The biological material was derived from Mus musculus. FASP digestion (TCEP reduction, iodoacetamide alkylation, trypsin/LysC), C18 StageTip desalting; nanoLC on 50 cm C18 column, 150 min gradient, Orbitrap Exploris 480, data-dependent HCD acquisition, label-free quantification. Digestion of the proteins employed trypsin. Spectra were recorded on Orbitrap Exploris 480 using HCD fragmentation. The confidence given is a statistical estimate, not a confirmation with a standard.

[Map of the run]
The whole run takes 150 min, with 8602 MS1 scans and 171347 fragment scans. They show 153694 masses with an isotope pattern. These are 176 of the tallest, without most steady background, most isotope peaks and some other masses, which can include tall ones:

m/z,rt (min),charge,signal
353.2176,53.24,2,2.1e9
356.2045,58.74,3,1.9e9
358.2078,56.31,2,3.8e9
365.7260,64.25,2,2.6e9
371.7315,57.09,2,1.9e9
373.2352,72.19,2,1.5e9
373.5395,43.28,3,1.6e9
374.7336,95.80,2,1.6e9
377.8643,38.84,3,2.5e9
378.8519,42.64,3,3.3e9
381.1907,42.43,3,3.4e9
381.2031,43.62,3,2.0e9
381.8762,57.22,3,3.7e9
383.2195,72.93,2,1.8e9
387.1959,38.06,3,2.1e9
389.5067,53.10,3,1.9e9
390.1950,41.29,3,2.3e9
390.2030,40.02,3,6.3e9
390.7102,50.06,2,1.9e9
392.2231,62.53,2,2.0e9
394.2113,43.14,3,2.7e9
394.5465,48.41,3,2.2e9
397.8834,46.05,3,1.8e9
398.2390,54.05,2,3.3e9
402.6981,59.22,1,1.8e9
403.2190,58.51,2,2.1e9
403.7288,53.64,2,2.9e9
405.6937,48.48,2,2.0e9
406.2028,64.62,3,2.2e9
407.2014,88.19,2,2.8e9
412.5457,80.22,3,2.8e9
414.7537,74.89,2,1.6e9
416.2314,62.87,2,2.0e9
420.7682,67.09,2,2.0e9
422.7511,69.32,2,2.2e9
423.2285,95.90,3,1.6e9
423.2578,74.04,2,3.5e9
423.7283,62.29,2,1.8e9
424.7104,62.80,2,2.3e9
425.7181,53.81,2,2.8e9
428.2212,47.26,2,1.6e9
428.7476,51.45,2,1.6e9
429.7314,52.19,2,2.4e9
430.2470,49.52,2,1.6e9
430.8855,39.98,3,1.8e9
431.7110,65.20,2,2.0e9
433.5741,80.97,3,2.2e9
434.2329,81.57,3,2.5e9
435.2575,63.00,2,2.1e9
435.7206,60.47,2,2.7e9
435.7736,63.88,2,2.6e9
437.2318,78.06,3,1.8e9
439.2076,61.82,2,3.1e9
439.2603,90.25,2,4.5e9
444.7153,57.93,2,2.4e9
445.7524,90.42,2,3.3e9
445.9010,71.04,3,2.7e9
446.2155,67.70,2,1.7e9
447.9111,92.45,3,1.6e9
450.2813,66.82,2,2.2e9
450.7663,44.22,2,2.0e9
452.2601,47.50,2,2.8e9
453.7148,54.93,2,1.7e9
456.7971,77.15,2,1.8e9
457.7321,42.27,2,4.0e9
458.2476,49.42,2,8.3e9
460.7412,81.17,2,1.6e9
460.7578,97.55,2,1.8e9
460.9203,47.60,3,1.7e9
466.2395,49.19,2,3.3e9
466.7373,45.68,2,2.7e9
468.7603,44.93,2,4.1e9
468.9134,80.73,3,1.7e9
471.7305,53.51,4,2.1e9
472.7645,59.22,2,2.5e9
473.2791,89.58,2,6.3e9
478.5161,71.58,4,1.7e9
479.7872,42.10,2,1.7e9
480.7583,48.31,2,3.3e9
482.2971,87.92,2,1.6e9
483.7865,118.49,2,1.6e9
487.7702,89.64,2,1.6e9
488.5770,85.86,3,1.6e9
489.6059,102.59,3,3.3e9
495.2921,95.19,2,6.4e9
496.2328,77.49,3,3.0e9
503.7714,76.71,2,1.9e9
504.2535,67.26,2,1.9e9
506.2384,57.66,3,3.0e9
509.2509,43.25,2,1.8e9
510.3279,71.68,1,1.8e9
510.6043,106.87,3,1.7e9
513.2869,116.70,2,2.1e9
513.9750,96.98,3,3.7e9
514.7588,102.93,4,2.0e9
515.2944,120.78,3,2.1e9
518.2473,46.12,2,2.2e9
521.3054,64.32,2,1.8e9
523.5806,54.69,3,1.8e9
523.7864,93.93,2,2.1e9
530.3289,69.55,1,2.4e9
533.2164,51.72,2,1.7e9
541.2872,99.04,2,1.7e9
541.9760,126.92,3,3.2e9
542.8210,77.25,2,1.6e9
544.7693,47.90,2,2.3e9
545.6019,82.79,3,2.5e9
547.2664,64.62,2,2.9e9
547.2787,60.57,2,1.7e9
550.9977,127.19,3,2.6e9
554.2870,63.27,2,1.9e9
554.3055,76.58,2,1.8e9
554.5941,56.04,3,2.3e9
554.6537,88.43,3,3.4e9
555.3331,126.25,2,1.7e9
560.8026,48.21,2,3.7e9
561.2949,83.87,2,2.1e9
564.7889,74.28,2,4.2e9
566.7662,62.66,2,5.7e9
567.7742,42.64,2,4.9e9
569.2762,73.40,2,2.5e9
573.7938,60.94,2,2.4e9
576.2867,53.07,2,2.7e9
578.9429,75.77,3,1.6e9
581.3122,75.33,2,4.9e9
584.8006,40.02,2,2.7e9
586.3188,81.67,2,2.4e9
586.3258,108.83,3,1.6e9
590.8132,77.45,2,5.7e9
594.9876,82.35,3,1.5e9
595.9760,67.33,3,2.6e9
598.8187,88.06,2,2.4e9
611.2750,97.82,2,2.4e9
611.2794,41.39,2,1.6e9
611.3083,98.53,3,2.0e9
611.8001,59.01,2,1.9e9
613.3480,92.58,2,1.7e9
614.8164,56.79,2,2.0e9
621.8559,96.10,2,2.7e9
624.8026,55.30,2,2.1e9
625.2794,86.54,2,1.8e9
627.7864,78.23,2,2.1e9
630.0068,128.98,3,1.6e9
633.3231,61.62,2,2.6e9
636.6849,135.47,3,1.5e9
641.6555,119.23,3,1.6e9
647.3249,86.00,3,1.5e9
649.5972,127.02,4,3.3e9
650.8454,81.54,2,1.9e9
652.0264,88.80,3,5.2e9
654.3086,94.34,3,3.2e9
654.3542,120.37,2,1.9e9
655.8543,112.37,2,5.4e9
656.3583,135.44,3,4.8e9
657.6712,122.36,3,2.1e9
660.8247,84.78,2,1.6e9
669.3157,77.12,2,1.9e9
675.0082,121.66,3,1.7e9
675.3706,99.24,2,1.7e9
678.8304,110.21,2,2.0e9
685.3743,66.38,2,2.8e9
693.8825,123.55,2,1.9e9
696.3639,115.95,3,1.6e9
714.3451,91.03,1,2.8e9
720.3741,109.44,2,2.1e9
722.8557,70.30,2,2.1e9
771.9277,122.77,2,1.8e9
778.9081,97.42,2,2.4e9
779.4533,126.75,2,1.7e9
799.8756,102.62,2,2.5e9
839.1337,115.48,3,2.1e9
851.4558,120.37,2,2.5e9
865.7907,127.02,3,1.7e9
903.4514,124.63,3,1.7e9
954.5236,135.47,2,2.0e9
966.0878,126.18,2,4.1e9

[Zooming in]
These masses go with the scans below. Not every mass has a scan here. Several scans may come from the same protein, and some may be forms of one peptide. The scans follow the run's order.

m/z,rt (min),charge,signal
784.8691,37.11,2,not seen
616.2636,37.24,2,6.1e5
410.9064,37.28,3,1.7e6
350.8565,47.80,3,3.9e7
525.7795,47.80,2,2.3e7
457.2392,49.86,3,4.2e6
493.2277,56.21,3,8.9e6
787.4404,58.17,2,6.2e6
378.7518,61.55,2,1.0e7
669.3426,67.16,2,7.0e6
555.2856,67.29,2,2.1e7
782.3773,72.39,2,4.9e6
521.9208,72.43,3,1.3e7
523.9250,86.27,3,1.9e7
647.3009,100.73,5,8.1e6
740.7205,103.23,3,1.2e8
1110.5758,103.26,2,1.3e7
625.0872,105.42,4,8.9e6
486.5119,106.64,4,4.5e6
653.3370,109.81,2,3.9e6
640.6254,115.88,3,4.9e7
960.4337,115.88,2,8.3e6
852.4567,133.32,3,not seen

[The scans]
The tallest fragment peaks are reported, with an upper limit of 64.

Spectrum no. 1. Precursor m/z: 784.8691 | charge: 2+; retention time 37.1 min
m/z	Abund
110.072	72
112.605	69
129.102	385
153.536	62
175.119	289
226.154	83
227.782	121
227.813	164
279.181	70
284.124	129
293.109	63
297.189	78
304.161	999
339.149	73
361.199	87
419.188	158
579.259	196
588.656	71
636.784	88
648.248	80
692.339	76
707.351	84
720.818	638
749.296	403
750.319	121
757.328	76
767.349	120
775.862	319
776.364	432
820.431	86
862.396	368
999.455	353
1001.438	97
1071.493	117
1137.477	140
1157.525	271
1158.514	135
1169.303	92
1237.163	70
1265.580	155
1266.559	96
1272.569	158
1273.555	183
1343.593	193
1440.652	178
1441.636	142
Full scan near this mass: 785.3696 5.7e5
Candidate sequences: {"KPADSAHITNDDER": "near certain"}
Source protein: Structural maintenance of chromosomes flexible hinge domain-containing protein 1 (Smchd1, Q6P5D8)
Interpreted peaks: 110.072 = immonium H | 175.119 = y1 | 226.154 = b2 | 279.181 = b3-H2O | 284.124 = int. PAD | 297.189 = b3 | 304.161 = y2 | 419.188 = y3 | 579.259 = y10^2+ | 636.784 = y11^2+ | 648.248 = y5 | 707.351 = b7 | 720.818 = y13^2+ | 749.296 = y6 | 775.862 = precursor-H2O^2+ | 776.364 = precursor-NH3^2+ | 820.431 = b8 | 862.396 = y7 | 999.455 = y8 | 1157.525 = y10 | 1265.580 = b12 | 1272.569 = y11 | 1343.593 = y12 | 1440.652 = y13

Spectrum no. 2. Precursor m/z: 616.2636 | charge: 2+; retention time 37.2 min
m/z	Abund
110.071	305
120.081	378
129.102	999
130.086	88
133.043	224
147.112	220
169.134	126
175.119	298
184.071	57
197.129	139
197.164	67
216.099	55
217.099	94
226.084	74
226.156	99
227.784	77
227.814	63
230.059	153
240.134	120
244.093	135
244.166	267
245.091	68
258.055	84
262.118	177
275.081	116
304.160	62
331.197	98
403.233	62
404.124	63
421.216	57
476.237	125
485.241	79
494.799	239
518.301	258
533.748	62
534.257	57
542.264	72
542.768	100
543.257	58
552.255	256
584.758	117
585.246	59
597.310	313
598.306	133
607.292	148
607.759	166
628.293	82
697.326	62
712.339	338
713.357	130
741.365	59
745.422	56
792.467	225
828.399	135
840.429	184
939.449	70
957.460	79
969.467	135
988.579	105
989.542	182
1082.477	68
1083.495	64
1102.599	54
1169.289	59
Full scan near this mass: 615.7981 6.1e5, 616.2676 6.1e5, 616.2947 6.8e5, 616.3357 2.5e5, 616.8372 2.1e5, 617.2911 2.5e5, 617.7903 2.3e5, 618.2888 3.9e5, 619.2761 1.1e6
Candidate sequences: {"C[+57.0215]NESLC[+57.0215]HSPK": "near certain"}
Source protein: Structural maintenance of chromosomes flexible hinge domain-containing protein 1 (Smchd1, Q6P5D8)
Interpreted peaks: 110.071 = immonium H | 129.102 = y1-H2O | 130.086 = y1-NH3 | 133.043 = a1 | 147.112 = y1 | 226.156 = y2-H2O | 244.166 = y2 | 258.055 = b2-NH3 | 275.081 = b2 | 331.197 = y3 | 404.124 = b3 | 607.759 = precursor-NH3^2+ | 628.293 = y5 | 741.365 = y6 | 828.399 = y7 | 939.449 = y8-H2O | 957.460 = y8
Probably mixed in: FNEKDGHVER [z=2] - 175.119 = y1 | 262.118 = b2 | 304.160 = y2 | 403.233 = y3 | 597.310 = y5 | 712.339 = y6 | 840.429 = y7

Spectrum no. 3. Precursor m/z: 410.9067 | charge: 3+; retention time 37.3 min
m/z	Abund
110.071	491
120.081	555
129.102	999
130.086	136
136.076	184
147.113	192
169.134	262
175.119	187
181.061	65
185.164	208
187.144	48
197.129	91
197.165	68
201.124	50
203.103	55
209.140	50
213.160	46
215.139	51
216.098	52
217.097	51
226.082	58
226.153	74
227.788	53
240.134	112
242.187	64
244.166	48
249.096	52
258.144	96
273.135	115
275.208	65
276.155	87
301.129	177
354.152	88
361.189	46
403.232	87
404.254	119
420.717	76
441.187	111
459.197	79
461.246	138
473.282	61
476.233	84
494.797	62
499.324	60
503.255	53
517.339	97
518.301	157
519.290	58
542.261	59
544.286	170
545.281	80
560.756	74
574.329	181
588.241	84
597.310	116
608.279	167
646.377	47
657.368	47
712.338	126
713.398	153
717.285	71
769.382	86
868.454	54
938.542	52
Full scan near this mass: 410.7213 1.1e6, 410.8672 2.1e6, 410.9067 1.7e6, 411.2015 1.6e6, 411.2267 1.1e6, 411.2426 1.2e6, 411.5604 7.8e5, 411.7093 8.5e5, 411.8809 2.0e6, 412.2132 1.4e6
Candidate sequences: {"KITEQNELKK": "very likely"}
Source protein: Structural maintenance of chromosomes flexible hinge domain-containing protein 1 (Smchd1, Q6P5D8)
Interpreted peaks: 129.102 = y1-H2O | 130.086 = y1-NH3 | 147.113 = y1 | 242.187 = b2 | 275.208 = y2 | 499.324 = y4-H2O | 517.339 = y4
Probably mixed in: HYASEEIKEK [z=3] - 276.155 = y2 | 301.129 = b2 | 459.197 = b4 | 588.241 = b5 | 646.377 = y5 | 717.285 = b6

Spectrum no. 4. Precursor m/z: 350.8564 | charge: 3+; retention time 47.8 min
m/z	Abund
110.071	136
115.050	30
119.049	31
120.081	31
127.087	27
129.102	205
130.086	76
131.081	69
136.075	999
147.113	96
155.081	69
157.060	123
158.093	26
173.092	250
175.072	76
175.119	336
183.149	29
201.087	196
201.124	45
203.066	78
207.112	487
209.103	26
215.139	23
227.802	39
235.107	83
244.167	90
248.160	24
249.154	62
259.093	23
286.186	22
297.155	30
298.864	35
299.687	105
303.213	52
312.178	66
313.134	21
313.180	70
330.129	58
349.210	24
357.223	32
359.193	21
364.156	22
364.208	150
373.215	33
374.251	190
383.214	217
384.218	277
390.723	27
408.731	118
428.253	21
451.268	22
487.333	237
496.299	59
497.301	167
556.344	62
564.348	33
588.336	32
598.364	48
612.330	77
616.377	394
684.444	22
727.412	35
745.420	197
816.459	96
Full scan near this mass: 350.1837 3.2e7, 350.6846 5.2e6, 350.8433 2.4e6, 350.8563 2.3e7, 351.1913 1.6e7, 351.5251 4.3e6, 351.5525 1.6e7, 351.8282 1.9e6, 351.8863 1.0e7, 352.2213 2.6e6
Candidate sequences: {"AYAEELAKR": "near certain"}
Source protein: Very-long-chain 3-oxoacyl-CoA reductase (Hsd17b12, O70503)
Interpreted peaks: 136.075 = immonium Y | 158.093 = y1-NH3 | 173.092 = int. AE-CO | 175.119 = y1 | 201.087 = int. AE | 207.112 = a2 | 235.107 = b2 | 259.093 = int. EE | 286.186 = y2-NH3 | 299.687 = y5-H2O^2+ | 303.213 = y2 | 330.129 = int. AEE | 357.223 = y3-NH3 | 364.208 = y6-H2O^2+ | 373.215 = y6^2+ | 374.251 = y3 | 408.731 = y7^2+ | 487.333 = y4 | 598.364 = y5-H2O | 616.377 = y5 | 727.412 = y6-H2O | 745.420 = y6 | 816.459 = y7

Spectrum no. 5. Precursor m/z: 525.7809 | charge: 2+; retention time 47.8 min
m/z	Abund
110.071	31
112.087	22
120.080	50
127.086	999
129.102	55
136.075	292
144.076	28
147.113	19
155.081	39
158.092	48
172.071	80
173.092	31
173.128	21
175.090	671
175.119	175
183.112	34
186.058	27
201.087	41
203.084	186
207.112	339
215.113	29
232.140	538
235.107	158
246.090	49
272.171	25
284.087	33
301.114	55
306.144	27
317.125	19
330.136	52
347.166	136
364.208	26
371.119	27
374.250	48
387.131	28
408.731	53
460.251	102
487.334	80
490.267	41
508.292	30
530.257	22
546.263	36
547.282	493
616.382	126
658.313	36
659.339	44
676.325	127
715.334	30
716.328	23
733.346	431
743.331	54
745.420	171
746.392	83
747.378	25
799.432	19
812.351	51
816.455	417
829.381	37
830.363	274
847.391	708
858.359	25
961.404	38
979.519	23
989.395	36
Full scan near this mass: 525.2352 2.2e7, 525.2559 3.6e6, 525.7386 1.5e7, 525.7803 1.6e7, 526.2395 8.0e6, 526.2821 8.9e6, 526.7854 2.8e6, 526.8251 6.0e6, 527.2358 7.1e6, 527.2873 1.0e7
The same neutral mass as scan 4, in a different charge state and at about the same time. The peaks in common include scan 4's b2, y1, y3, y4, y5, y6, y7 and y7^2+.
Candidate sequences: {"AYAEELAKR": "near certain"}
Source protein: Very-long-chain 3-oxoacyl-CoA reductase (Hsd17b12, O70503)
Interpreted peaks: 112.087 = immonium R-NH3 | 136.075 = immonium Y | 158.092 = y1-NH3 | 175.119 = y1 | 207.112 = a2 | 235.107 = b2 | 306.144 = b3 | 364.208 = y6-H2O^2+ | 374.250 = y3 | 408.731 = y7^2+ | 487.334 = y4 | 490.267 = y8^2+ | 616.382 = y5 | 745.420 = y6 | 799.432 = y7-NH3 | 816.455 = y7 | 979.519 = y8
Probably mixed in: AMNGESLDGR [z=2] - 203.084 = b2 | 232.140 = y2 | 317.125 = b3 | 347.166 = y3 | 460.251 = y4 | 547.282 = y5 | 676.325 = y6 | 733.346 = y7 | 847.391 = y8

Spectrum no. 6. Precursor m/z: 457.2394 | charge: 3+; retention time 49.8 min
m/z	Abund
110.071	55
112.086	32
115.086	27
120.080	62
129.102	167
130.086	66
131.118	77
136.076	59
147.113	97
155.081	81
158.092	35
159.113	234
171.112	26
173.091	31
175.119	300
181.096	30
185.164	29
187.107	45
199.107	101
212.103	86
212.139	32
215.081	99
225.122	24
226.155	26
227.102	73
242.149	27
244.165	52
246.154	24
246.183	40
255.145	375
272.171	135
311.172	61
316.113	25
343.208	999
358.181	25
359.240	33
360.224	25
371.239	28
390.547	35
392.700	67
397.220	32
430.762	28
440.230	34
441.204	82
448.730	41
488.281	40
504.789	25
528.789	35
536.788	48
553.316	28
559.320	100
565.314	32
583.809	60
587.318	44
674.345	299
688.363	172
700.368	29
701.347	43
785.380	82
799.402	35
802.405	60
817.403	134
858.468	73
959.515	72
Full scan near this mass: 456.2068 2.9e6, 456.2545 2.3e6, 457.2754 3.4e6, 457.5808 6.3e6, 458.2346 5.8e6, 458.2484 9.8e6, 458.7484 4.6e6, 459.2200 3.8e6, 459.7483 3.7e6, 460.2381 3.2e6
Candidate sequences: no confident match

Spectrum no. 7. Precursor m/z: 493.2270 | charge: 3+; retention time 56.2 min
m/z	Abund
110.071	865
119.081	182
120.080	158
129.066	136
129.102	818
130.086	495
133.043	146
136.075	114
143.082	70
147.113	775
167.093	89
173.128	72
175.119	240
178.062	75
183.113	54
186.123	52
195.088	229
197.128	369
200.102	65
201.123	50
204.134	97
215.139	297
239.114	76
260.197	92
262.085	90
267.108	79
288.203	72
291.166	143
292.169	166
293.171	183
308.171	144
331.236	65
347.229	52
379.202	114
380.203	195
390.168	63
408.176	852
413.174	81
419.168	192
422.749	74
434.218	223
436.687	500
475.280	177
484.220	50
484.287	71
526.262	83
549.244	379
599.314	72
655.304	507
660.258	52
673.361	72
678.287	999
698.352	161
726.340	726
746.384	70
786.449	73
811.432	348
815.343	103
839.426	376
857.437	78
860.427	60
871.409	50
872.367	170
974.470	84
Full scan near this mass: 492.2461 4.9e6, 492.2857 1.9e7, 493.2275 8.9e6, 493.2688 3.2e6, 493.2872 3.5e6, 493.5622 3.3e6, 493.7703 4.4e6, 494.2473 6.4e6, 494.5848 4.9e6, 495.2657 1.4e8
Candidate sequences: {"EITC[+57.0215]NNFDHTVK": "near certain"}
Source protein: Structural maintenance of chromosomes flexible hinge domain-containing protein 1 (Smchd1, Q6P5D8)
Interpreted peaks: 110.071 = immonium H | 120.080 = immonium F | 129.102 = y1-H2O | 130.086 = y1-NH3 | 133.043 = immonium C(cam) | 147.113 = y1 | 215.139 = a2 | 347.229 = y3 | 484.287 = y4 | 599.314 = y5 | 746.384 = y6 | 860.427 = y7 | 974.470 = y8

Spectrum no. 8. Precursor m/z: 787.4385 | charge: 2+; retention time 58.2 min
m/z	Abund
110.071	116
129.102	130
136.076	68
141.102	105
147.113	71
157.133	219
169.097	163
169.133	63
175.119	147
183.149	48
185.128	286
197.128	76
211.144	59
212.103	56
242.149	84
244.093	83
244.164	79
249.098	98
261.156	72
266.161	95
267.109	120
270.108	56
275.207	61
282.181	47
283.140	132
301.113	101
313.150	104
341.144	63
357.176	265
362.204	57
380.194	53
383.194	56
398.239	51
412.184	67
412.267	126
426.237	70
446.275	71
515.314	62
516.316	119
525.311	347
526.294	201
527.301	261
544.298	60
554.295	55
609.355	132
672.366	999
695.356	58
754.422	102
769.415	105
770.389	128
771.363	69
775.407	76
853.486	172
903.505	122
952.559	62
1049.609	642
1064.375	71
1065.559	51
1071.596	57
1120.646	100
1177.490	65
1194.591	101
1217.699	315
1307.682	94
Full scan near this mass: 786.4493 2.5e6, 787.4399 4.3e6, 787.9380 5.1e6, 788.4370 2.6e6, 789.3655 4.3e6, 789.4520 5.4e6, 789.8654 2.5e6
Candidate sequences: {"LAGDPAPVVNDIHKK": "near certain"}
Source protein: Dystroglycan 1 (Dag1, Q62165)
Interpreted peaks: 110.071 = immonium H | 129.102 = y1-H2O | 147.113 = y1 | 157.133 = a2 | 185.128 = b2 | 242.149 = b3 | 244.093 = int. AGD | 270.108 = int. GDP | 275.207 = y2 | 341.144 = int. AGDP | 357.176 = b4 | 412.267 = y3 | 525.311 = y9^2+ | 609.355 = y11^2+ | 754.422 = y6 | 853.486 = y7 | 952.559 = y8 | 1049.609 = y9 | 1120.646 = y10 | 1217.699 = y11

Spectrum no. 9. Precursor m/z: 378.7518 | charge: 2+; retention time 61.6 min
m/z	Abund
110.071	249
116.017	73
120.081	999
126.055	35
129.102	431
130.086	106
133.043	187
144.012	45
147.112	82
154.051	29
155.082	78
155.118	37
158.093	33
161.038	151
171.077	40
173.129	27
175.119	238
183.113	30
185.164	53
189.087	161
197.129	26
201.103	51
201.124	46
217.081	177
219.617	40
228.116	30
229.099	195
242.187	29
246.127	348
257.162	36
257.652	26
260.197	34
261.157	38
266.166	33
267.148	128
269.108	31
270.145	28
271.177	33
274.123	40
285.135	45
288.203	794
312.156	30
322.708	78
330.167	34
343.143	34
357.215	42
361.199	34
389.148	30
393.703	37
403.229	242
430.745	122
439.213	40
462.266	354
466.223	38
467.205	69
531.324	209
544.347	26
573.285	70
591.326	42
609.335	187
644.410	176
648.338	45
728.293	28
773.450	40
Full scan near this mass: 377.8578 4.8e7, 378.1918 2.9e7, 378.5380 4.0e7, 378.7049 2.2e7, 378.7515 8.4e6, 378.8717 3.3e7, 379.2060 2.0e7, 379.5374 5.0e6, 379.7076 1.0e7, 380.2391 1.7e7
Candidate sequences: none found

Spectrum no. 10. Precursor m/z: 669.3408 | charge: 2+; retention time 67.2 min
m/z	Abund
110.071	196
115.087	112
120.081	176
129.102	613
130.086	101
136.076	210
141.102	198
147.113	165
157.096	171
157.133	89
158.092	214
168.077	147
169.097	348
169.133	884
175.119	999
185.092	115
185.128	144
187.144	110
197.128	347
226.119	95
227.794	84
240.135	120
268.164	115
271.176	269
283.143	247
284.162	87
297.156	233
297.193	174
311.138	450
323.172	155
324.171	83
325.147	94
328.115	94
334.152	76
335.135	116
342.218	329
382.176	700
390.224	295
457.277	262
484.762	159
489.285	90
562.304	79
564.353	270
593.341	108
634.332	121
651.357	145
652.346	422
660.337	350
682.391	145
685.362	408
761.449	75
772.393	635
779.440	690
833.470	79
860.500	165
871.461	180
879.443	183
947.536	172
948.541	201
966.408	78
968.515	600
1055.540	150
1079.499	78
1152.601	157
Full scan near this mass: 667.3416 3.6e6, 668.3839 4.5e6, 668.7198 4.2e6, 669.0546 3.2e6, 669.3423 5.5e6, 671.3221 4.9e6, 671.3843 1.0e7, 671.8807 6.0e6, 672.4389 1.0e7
Candidate sequences: {"QGPSPVSPNALDR": "near certain"}
Source protein: Disabled homolog 2-interacting protein (Dab2ip, Q3UHC7)
Interpreted peaks: 158.092 = a2 | 168.077 = b2-H2O | 175.119 = y1 | 283.143 = b3 | 284.162 = int. SPV | 484.762 = y9^2+ | 660.337 = precursor-H2O^2+ | 685.362 = y6 | 772.393 = y7 | 871.461 = y8 | 968.515 = y9 | 1055.540 = y10 | 1152.601 = y11

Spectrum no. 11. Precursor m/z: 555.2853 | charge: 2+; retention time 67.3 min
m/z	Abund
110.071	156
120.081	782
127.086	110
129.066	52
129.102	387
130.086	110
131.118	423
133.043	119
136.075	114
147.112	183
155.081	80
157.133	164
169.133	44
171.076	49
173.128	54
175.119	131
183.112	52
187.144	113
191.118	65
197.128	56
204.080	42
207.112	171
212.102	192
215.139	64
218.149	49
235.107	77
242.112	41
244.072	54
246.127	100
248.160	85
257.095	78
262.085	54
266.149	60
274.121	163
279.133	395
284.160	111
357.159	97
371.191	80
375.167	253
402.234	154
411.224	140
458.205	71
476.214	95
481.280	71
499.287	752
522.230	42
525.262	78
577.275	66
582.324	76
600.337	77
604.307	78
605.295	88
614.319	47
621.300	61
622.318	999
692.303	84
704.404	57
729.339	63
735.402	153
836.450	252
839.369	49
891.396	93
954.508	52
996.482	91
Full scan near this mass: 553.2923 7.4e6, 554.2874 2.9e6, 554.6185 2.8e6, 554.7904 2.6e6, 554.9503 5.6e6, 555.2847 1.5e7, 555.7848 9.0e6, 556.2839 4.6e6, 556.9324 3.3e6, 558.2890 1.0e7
Candidate sequences: {"LC[+57.0215]TLPNYTK": "near certain"}
Source protein: Structural maintenance of chromosomes flexible hinge domain-containing protein 1 (Smchd1, Q6P5D8)
Interpreted peaks: 129.102 = y1-H2O | 130.086 = y1-NH3 | 133.043 = immonium C(cam) | 136.075 = immonium Y | 147.112 = y1 | 246.127 = a2 | 248.160 = y2 | 274.121 = b2 | 357.159 = b3-H2O | 375.167 = b3 | 411.224 = y3 | 476.214 = int. PNYT | 525.262 = y4 | 604.307 = y5-H2O | 605.295 = y5-NH3 | 622.318 = y5 | 735.402 = y6 | 836.450 = y7 | 996.482 = y8

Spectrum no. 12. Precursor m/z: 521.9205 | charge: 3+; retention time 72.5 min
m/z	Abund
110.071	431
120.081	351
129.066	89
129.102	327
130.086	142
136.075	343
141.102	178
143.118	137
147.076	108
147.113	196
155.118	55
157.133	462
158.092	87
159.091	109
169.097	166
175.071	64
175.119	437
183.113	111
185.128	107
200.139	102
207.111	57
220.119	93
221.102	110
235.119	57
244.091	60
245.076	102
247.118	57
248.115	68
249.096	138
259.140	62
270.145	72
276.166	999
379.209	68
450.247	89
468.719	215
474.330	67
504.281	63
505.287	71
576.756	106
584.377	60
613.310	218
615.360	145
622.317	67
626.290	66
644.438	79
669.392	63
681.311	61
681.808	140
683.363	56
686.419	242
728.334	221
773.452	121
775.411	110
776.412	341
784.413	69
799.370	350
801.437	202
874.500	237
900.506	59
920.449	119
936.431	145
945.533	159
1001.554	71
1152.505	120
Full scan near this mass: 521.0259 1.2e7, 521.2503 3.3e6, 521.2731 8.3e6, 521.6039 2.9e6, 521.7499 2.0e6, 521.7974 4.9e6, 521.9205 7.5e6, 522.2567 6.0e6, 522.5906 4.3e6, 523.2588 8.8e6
Candidate sequences: {"ALQVSEHADYAGFR": "near certain"}
Source protein: Structural maintenance of chromosomes flexible hinge domain-containing protein 1 (Smchd1, Q6P5D8)
Interpreted peaks: 110.071 = immonium H | 120.081 = immonium F | 136.075 = immonium Y | 157.133 = a2 | 158.092 = y1-NH3 | 175.119 = y1 | 185.128 = b2 | 379.209 = y3 | 450.247 = y4 | 468.719 = y8^2+ | 576.756 = y10^2+ | 613.310 = y5 | 626.290 = y11^2+ | 681.311 = y12-H2O^2+ | 681.808 = y12-NH3^2+ | 728.334 = y6 | 799.370 = y7 | 936.431 = y8 | 1152.505 = y10
Probably mixed in: SSDSALTVWGTGKPR [z=3] - 175.071 = b2 | 615.360 = y6 | 801.437 = y7 | 900.506 = y8 | 1001.554 = y9

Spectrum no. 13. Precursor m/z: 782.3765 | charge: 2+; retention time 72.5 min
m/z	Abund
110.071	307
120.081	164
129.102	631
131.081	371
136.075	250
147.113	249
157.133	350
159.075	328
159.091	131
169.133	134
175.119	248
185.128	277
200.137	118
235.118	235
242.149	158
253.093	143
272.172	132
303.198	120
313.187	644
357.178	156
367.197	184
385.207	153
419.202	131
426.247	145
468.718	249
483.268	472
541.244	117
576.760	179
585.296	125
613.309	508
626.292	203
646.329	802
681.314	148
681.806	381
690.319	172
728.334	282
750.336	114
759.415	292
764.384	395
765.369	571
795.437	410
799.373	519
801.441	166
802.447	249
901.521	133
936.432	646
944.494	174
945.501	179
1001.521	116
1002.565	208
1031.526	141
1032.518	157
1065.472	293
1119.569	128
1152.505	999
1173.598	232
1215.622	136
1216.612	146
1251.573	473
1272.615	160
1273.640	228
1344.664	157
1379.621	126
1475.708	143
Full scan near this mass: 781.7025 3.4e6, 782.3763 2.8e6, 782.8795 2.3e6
The same neutral mass as scan 12, in a different charge state and at about the same time. Recurring here: that scan's y5, y6, y7, y8, y8^2+, y10, y10^2+ and y11^2+.
Candidate sequences: {"ALQVSEHADYAGFR": "near certain"}
Source protein: Structural maintenance of chromosomes flexible hinge domain-containing protein 1 (Smchd1, Q6P5D8)
Interpreted peaks: 110.071 = immonium H | 120.081 = immonium F | 136.075 = immonium Y | 157.133 = a2 | 175.119 = y1 | 185.128 = b2 | 242.149 = int. LQ | 313.187 = b3 | 468.718 = y8^2+ | 576.760 = y10^2+ | 613.309 = y5 | 626.292 = y11^2+ | 681.314 = y12-H2O^2+ | 681.806 = y12-NH3^2+ | 690.319 = y12^2+ | 728.334 = y6 | 799.373 = y7 | 936.432 = y8 | 1065.472 = y9 | 1152.505 = y10 | 1251.573 = y11 | 1379.621 = y12
Probably mixed in: SAQPSPHYMAGPSSGQIYGPGPR [z=3] - 159.075 = b2 | 272.172 = y2 | 426.247 = y4 | 483.268 = y5 | 646.329 = y6 | 759.415 = y7 | 944.494 = y9 | 1031.526 = y10

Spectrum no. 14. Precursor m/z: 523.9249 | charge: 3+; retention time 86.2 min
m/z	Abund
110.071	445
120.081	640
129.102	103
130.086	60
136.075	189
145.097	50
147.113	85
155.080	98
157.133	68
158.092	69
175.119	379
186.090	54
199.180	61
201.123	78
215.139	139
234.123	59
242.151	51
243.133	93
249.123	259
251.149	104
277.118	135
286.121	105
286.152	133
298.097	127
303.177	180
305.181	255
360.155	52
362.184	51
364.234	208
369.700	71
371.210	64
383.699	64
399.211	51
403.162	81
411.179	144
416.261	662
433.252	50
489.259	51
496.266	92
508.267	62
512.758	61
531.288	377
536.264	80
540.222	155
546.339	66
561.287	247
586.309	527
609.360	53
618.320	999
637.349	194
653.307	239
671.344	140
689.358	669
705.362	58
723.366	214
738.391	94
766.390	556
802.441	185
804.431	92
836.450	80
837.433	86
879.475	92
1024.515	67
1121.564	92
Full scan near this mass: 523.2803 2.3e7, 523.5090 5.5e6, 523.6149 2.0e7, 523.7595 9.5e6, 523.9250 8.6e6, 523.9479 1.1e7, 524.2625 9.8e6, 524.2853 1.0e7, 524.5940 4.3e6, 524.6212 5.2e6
Candidate sequences: {"FETAPGMIHPGAWR": "near certain"}
Source protein: Isoform 5 of Ubiquitin-associated protein 2-like (Ubap2l, Q80X50-5)
Interpreted peaks: 110.071 = immonium H | 120.081 = immonium F | 158.092 = y1-NH3 | 175.119 = y1 | 249.123 = a2 | 277.118 = b2 | 286.121 = int. PGM | 360.155 = b3-H2O | 362.184 = y6^2+ | 489.259 = y4 | 512.758 = y9^2+ | 536.264 = int. PGMIH | 561.287 = y10^2+ | 586.309 = y5 | 723.366 = y6 | 836.450 = y7 | 1024.515 = y9 | 1121.564 = y10
Probably mixed in: ILHC[+57.0215]LELASDIQR [z=3] - 303.177 = y2 | 364.234 = b3 | 416.261 = y3 | 531.288 = y4 | 618.320 = y5 | 637.349 = b5 | 689.358 = y6 | 766.390 = b6 | 802.441 = y7 | 879.475 = b7

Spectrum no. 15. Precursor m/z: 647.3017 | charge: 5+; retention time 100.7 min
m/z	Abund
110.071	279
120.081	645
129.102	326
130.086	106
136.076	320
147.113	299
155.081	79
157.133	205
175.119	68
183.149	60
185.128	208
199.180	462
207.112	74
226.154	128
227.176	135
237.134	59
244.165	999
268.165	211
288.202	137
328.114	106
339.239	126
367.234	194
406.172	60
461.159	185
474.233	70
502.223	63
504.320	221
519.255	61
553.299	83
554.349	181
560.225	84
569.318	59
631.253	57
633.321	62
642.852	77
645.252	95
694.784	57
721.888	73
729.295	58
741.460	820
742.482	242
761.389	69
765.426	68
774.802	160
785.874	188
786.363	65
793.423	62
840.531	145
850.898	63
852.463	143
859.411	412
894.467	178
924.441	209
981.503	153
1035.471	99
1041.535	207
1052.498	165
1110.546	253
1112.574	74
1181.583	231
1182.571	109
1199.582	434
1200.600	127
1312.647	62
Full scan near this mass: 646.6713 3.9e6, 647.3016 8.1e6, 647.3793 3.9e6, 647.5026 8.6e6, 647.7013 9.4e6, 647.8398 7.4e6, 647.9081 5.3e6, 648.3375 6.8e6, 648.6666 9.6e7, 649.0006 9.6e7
Candidate sequences: {"YC[+57.0215]HVSFQDDHVC[+57.0215]LESAFTVRPLPDDPK": "very likely"}
Source protein: Structural maintenance of chromosomes flexible hinge domain-containing protein 1 (Smchd1, Q6P5D8)
Interpreted peaks: 110.071 = immonium H | 120.081 = immonium F | 129.102 = y1-H2O | 130.086 = y1-NH3 | 136.076 = immonium Y | 147.113 = y1 | 226.154 = y2-H2O | 244.165 = y2 | 328.114 = int. PDD | 461.159 = b3 | 560.225 = b4 | 569.318 = y10^2+ | 642.852 = y11^2+ | 645.252 = b10^2+ | 694.784 = b11^2+ | 721.888 = y13^2+ | 774.802 = b12^2+
Probably mixed in: IAEESNFPFIK [z=2] - 185.128 = b2 | 504.320 = y4 | 765.426 = y6 | 852.463 = y7 | 981.503 = y8 | 1035.471 = b9 | 1110.546 = y9 | 1181.583 = y10

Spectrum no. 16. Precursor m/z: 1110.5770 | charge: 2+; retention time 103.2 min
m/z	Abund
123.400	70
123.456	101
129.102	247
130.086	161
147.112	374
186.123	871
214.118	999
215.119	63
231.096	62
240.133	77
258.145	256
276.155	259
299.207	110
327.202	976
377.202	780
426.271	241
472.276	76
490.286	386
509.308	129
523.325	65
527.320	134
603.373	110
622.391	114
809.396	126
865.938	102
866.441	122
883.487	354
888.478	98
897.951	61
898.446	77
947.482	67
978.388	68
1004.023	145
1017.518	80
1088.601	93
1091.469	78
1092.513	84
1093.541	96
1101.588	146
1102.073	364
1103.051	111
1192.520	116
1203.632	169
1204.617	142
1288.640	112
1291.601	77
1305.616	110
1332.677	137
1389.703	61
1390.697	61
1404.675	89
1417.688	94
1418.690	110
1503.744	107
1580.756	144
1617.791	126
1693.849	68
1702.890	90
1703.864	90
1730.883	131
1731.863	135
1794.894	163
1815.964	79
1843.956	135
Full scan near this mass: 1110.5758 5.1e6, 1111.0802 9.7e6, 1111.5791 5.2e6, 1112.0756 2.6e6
Candidate sequences: {"NVLVTLYERDEGNNLLTEK": "near certain"}
Source protein: SPARC (Sparc, P07214)
Interpreted peaks: 129.102 = y1-H2O | 130.086 = y1-NH3 | 147.112 = y1 | 186.123 = a2 | 214.118 = b2 | 231.096 = int. TE | 258.145 = y2-H2O | 276.155 = y2 | 299.207 = a3 | 327.202 = b3 | 377.202 = y3 | 426.271 = b4 | 472.276 = y4-H2O | 490.286 = y4 | 509.308 = b5-H2O | 527.320 = b5 | 603.373 = y5 | 622.391 = b6-H2O | 809.396 = b14^2+ | 865.938 = b15^2+ | 866.441 = b15^2+ 13C | 888.478 = y8 | 897.951 = y15^2+ | 898.446 = y15^2+ 13C | 947.482 = y16^2+ | 1004.023 = y17^2+ | 1017.518 = y9 | 1088.601 = b9 | 1102.073 = precursor-NH3^2+ | 1203.632 = b10 | 1288.640 = y11 | 1332.677 = b11 | 1389.703 = b12 | 1390.697 = b12 13C | 1417.688 = y12 | 1418.690 = y12 13C | 1503.744 = b13 | 1580.756 = y13 | 1617.791 = b14 | 1693.849 = y14 | 1730.883 = b15 | 1794.894 = y15 | 1815.964 = a16 | 1843.956 = b16

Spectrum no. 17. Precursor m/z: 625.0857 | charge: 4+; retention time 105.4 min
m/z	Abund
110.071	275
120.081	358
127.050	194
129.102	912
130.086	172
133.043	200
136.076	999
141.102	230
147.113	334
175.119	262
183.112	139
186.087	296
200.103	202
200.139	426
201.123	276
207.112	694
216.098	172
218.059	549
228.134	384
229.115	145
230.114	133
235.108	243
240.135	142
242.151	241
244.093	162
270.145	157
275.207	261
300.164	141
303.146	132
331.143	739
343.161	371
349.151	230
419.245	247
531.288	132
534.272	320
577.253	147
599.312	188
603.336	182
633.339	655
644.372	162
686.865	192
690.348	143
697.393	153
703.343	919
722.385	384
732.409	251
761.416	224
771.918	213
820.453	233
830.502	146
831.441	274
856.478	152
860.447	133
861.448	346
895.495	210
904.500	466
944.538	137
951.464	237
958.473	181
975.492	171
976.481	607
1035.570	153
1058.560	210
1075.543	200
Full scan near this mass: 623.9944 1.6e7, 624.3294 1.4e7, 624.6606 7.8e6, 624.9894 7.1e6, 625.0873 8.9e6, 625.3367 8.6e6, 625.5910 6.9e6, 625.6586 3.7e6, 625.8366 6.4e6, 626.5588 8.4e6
Candidate sequences: {"AYNIDIPATQQTTHIEALLEKK": "very likely"}
Source protein: Structural maintenance of chromosomes flexible hinge domain-containing protein 1 (Smchd1, Q6P5D8)
Interpreted peaks: 110.071 = immonium H | 129.102 = y1-H2O | 130.086 = y1-NH3 | 136.076 = immonium Y | 147.113 = y1 | 207.112 = a2 | 235.108 = b2 | 270.145 = int. PAT | 275.207 = y2 | 331.143 = b3-H2O | 343.161 = int. NID | 349.151 = b3 | 603.336 = y16^3+ | 690.348 = b6 | 697.393 = y12-NH3^2+ | 761.416 = y13-NH3^2+ | 820.453 = y14^2+ | 830.502 = y7 | 895.495 = y16-H2O^2+ | 904.500 = y16^2+

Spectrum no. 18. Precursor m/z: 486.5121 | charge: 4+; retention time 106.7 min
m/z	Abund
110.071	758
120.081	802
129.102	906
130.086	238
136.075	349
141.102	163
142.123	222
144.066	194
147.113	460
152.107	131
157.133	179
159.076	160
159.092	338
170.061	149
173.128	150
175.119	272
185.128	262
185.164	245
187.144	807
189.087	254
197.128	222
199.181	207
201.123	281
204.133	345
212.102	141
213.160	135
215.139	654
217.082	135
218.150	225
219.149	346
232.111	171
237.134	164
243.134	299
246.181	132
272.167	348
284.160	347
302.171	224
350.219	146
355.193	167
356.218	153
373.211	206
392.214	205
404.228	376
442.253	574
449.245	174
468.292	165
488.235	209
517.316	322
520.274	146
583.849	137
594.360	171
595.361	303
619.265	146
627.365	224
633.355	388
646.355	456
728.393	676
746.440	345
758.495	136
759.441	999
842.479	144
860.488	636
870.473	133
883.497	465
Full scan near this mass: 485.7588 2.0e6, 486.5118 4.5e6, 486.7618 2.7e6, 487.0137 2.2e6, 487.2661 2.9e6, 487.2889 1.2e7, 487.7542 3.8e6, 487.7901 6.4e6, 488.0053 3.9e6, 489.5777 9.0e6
Candidate sequences: {"TKEEMASALVHILQSTGK": "near certain"}
Source protein: Disabled homolog 2-interacting protein (Dab2ip, Q3UHC7)
Interpreted peaks: 110.071 = immonium H | 129.102 = y1-H2O | 130.086 = y1-NH3 | 147.113 = y1 | 204.133 = y2 | 350.219 = int. LVH | 392.214 = y4 | 442.253 = y8^2+ | 488.235 = b4 | 520.274 = y5 | 583.849 = y11^2+ | 627.365 = y12^2+ | 633.355 = y6 | 728.393 = y14^2+ | 746.440 = y7 | 883.497 = y8
Probably mixed in: LTLELWAK [z=2] - 215.139 = b2 | 218.150 = y2 | 404.228 = y3 | 517.316 = y4 | 646.355 = y5 | 759.441 = y6 | 860.488 = y7

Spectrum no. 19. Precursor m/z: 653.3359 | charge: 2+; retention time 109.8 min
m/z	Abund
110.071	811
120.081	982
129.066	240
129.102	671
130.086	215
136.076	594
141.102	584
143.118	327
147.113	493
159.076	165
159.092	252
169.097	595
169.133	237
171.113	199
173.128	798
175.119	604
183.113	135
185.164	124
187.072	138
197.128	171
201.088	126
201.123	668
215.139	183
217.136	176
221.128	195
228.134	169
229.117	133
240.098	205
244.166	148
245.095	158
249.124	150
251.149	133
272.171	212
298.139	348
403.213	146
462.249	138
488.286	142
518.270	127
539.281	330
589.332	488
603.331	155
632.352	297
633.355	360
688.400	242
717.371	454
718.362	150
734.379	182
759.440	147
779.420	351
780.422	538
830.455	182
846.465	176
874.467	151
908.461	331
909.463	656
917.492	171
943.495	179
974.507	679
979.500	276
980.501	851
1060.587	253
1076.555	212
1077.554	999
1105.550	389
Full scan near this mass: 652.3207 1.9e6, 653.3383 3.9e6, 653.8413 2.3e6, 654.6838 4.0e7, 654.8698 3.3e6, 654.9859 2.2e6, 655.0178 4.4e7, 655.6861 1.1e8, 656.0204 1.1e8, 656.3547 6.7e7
Candidate sequences: {"SLMGSINSIMPR": "near certain"}
Source protein: Very-long-chain 3-oxoacyl-CoA reductase (Hsd17b12, O70503)
Interpreted peaks: 173.128 = a2 | 175.119 = y1 | 183.113 = b2-H2O | 201.123 = b2 | 272.171 = y2 | 403.213 = y3 | 603.331 = y5 | 717.371 = y6 | 830.455 = y7 | 917.492 = y8 | 974.507 = y9 | 1105.550 = y10

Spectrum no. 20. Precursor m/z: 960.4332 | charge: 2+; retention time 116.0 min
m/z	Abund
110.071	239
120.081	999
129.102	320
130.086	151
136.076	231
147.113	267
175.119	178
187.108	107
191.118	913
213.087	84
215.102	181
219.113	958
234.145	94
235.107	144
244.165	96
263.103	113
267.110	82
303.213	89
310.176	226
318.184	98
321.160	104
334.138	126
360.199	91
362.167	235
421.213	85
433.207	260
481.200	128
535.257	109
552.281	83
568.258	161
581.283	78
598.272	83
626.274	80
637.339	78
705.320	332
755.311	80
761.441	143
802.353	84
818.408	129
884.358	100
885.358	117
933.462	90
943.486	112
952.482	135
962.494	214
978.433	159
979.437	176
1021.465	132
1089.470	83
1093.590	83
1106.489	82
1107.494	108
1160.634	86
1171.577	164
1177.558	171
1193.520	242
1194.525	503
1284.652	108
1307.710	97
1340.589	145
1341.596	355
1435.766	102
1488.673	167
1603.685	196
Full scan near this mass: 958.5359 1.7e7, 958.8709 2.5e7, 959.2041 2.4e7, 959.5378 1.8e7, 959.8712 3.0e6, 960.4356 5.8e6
Candidate sequences: {"AFVDFFSQC[+57.0215]LHEEYK": "near certain"}
Source protein: Very-long-chain 3-oxoacyl-CoA reductase (Hsd17b12, O70503)
Interpreted peaks: 110.071 = immonium H | 120.081 = immonium F | 129.102 = y1-H2O | 130.086 = y1-NH3 | 136.076 = immonium Y | 147.113 = y1 | 187.108 = int. VD-CO | 191.118 = a2 | 215.102 = int. VD | 219.113 = b2 | 235.107 = int. FS | 263.103 = int. DF | 267.110 = int. HE | 310.176 = y2 | 318.184 = b3 | 421.213 = y3-H2O | 433.207 = b4 | 481.200 = y7-NH3^2+ | 568.258 = y4 | 705.320 = y5 | 818.408 = y6 | 978.433 = y7 | 979.437 = y7 13C | 1089.470 = y8-NH3 | 1106.489 = y8 | 1107.494 = y8 13C | 1193.520 = y9 | 1340.589 = y10

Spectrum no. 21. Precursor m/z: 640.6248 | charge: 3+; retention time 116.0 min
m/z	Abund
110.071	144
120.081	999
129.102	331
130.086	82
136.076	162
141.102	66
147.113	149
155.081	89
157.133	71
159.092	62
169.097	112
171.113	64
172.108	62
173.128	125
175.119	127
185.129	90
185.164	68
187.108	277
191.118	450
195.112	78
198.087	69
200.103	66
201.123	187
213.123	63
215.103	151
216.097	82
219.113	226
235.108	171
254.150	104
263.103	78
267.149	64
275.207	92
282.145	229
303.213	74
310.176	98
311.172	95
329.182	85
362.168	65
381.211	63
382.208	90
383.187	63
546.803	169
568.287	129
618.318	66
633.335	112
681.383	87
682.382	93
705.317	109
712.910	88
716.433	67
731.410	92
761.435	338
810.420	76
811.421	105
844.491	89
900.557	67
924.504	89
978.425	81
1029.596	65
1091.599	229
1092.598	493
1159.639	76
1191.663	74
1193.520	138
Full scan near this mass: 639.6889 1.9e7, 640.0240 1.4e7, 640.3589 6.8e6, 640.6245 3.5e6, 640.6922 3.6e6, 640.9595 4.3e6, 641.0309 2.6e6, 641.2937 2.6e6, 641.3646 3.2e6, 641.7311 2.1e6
The same neutral mass as scan 20, in a different charge state and at about the same time. The peaks in common include scan 20's b2, y1, y2, y5, y7 and y9.
Candidate sequences: {"AFVDFFSQC[+57.0215]LHEEYK": "very likely"}
Source protein: Very-long-chain 3-oxoacyl-CoA reductase (Hsd17b12, O70503)
Interpreted peaks: 110.071 = immonium H | 120.081 = immonium F | 129.102 = y1-H2O | 130.086 = y1-NH3 | 136.076 = immonium Y | 147.113 = y1 | 191.118 = a2 | 219.113 = b2 | 310.176 = y2 | 362.168 = int. FVD | 705.317 = y5 | 978.425 = y7 | 1193.520 = y9

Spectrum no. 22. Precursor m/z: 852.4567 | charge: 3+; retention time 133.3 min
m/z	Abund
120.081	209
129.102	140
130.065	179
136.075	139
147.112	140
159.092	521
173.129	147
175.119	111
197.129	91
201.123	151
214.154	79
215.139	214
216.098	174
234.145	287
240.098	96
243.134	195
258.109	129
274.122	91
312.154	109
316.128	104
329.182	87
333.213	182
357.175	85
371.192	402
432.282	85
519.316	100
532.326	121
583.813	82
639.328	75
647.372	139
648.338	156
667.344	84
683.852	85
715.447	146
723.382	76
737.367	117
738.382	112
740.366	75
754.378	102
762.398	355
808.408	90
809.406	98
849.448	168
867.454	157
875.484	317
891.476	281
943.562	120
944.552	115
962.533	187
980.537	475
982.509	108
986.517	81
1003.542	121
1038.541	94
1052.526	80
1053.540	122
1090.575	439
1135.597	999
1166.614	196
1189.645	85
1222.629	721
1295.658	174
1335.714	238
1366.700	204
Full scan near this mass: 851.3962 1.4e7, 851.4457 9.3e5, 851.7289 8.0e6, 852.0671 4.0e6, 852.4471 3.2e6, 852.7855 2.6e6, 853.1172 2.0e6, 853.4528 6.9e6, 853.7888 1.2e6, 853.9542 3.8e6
Candidate sequences: {"ELSSLHSLLWEAVSQLDQSVVSK": "very likely"}
Source protein: Disabled homolog 2-interacting protein (Dab2ip, Q3UHC7)
Interpreted peaks: 129.102 = y1-H2O | 147.112 = y1 | 159.092 = immonium W | 173.129 = int. LS-CO | 201.123 = int. LS | 215.139 = a2 | 216.098 = int. SQ | 234.145 = y2 | 243.134 = b2 | 312.154 = b3-H2O | 316.128 = int. WE | 329.182 = int. SQL | 333.213 = y3 | 357.175 = int. QLD | 432.282 = y4 | 519.316 = y5 | 583.813 = b10^2+ | 639.328 = b11-H2O^2+ | 647.372 = y6 | 648.338 = b11^2+ | 667.344 = b6 | 683.852 = b12^2+ | 754.378 = b7 | 762.398 = y7 | 849.448 = b8-H2O | 867.454 = b8 | 875.484 = y8 | 962.533 = b9-H2O | 980.537 = b9 | 986.517 = y9-NH3 | 1003.542 = y9 | 1053.540 = b19-H2O^2+ | 1090.575 = y10 | 1166.614 = b10 | 1189.645 = y11 | 1295.658 = b11 | 1366.700 = b12
Probably mixed in: LEQISPFPFDLIMR [z=2] - 175.119 = y1 | 371.192 = b3 | 532.326 = y4 | 891.476 = y7 | 1038.541 = y8 | 1135.597 = y9 | 1222.629 = y10 | 1335.714 = y11

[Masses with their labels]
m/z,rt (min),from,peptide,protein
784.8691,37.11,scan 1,KPADSAHITNDDER,Smchd1
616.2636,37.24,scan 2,C[+57.0215]NESLC[+57.0215]HSPK,Smchd1
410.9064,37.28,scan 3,KITEQNELKK,Smchd1
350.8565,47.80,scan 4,AYAEELAKR,Hsd17b12
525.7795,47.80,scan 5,AYAEELAKR,Hsd17b12
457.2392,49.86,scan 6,no label,-
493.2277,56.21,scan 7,EITC[+57.0215]NNFDHTVK,Smchd1
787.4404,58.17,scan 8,LAGDPAPVVNDIHKK,Dag1
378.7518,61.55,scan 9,no label,-
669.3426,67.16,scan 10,QGPSPVSPNALDR,Dab2ip
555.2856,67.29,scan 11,LC[+57.0215]TLPNYTK,Smchd1
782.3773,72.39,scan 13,ALQVSEHADYAGFR,Smchd1
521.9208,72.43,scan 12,ALQVSEHADYAGFR,Smchd1
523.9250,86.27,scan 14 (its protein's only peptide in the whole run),FETAPGMIHPGAWR,Ubap2l (rests on one peptide)
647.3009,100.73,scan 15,YC[+57.0215]HVSFQDDHVC[+57.0215]LESAFTVRPLPDDPK,Smchd1
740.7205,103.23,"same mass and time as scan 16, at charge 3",NVLVTLYERDEGNNLLTEK,Sparc
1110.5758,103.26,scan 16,NVLVTLYERDEGNNLLTEK,Sparc
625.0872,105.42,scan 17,AYNIDIPATQQTTHIEALLEKK,Smchd1
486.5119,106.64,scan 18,TKEEMASALVHILQSTGK,Dab2ip
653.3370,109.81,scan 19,SLMGSINSIMPR,Hsd17b12
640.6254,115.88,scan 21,AFVDFFSQC[+57.0215]LHEEYK,Hsd17b12
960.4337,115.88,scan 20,AFVDFFSQC[+57.0215]LHEEYK,Hsd17b12
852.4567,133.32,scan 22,ELSSLHSLLWEAVSQLDQSVVSK,Dab2ip

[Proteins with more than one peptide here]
- Scans 1, 2, 3, 7, 11, 12, 13, 15 and 17: 8 peptides of Structural maintenance of chromosomes flexible hinge domain-containing protein 1 (Smchd1, Q6P5D8). These scans cover residues 44-57, 81-92, 291-304, 1124-1150, 1675-1705, 1710-1718 and 1968-1977 of its 2007 residues.
- Scans 4, 5, 19, 20 and 21: 3 peptides of Very-long-chain 3-oxoacyl-CoA reductase (Hsd17b12, O70503). These scans cover residues 65-73, 207-221 and 276-287 of its 312 residues.
- Scans 10, 18 and 22: 3 peptides of Disabled homolog 2-interacting protein (Dab2ip, Q3UHC7). These scans cover residues 371-388, 616-638 and 989-1001 of its 1189 residues.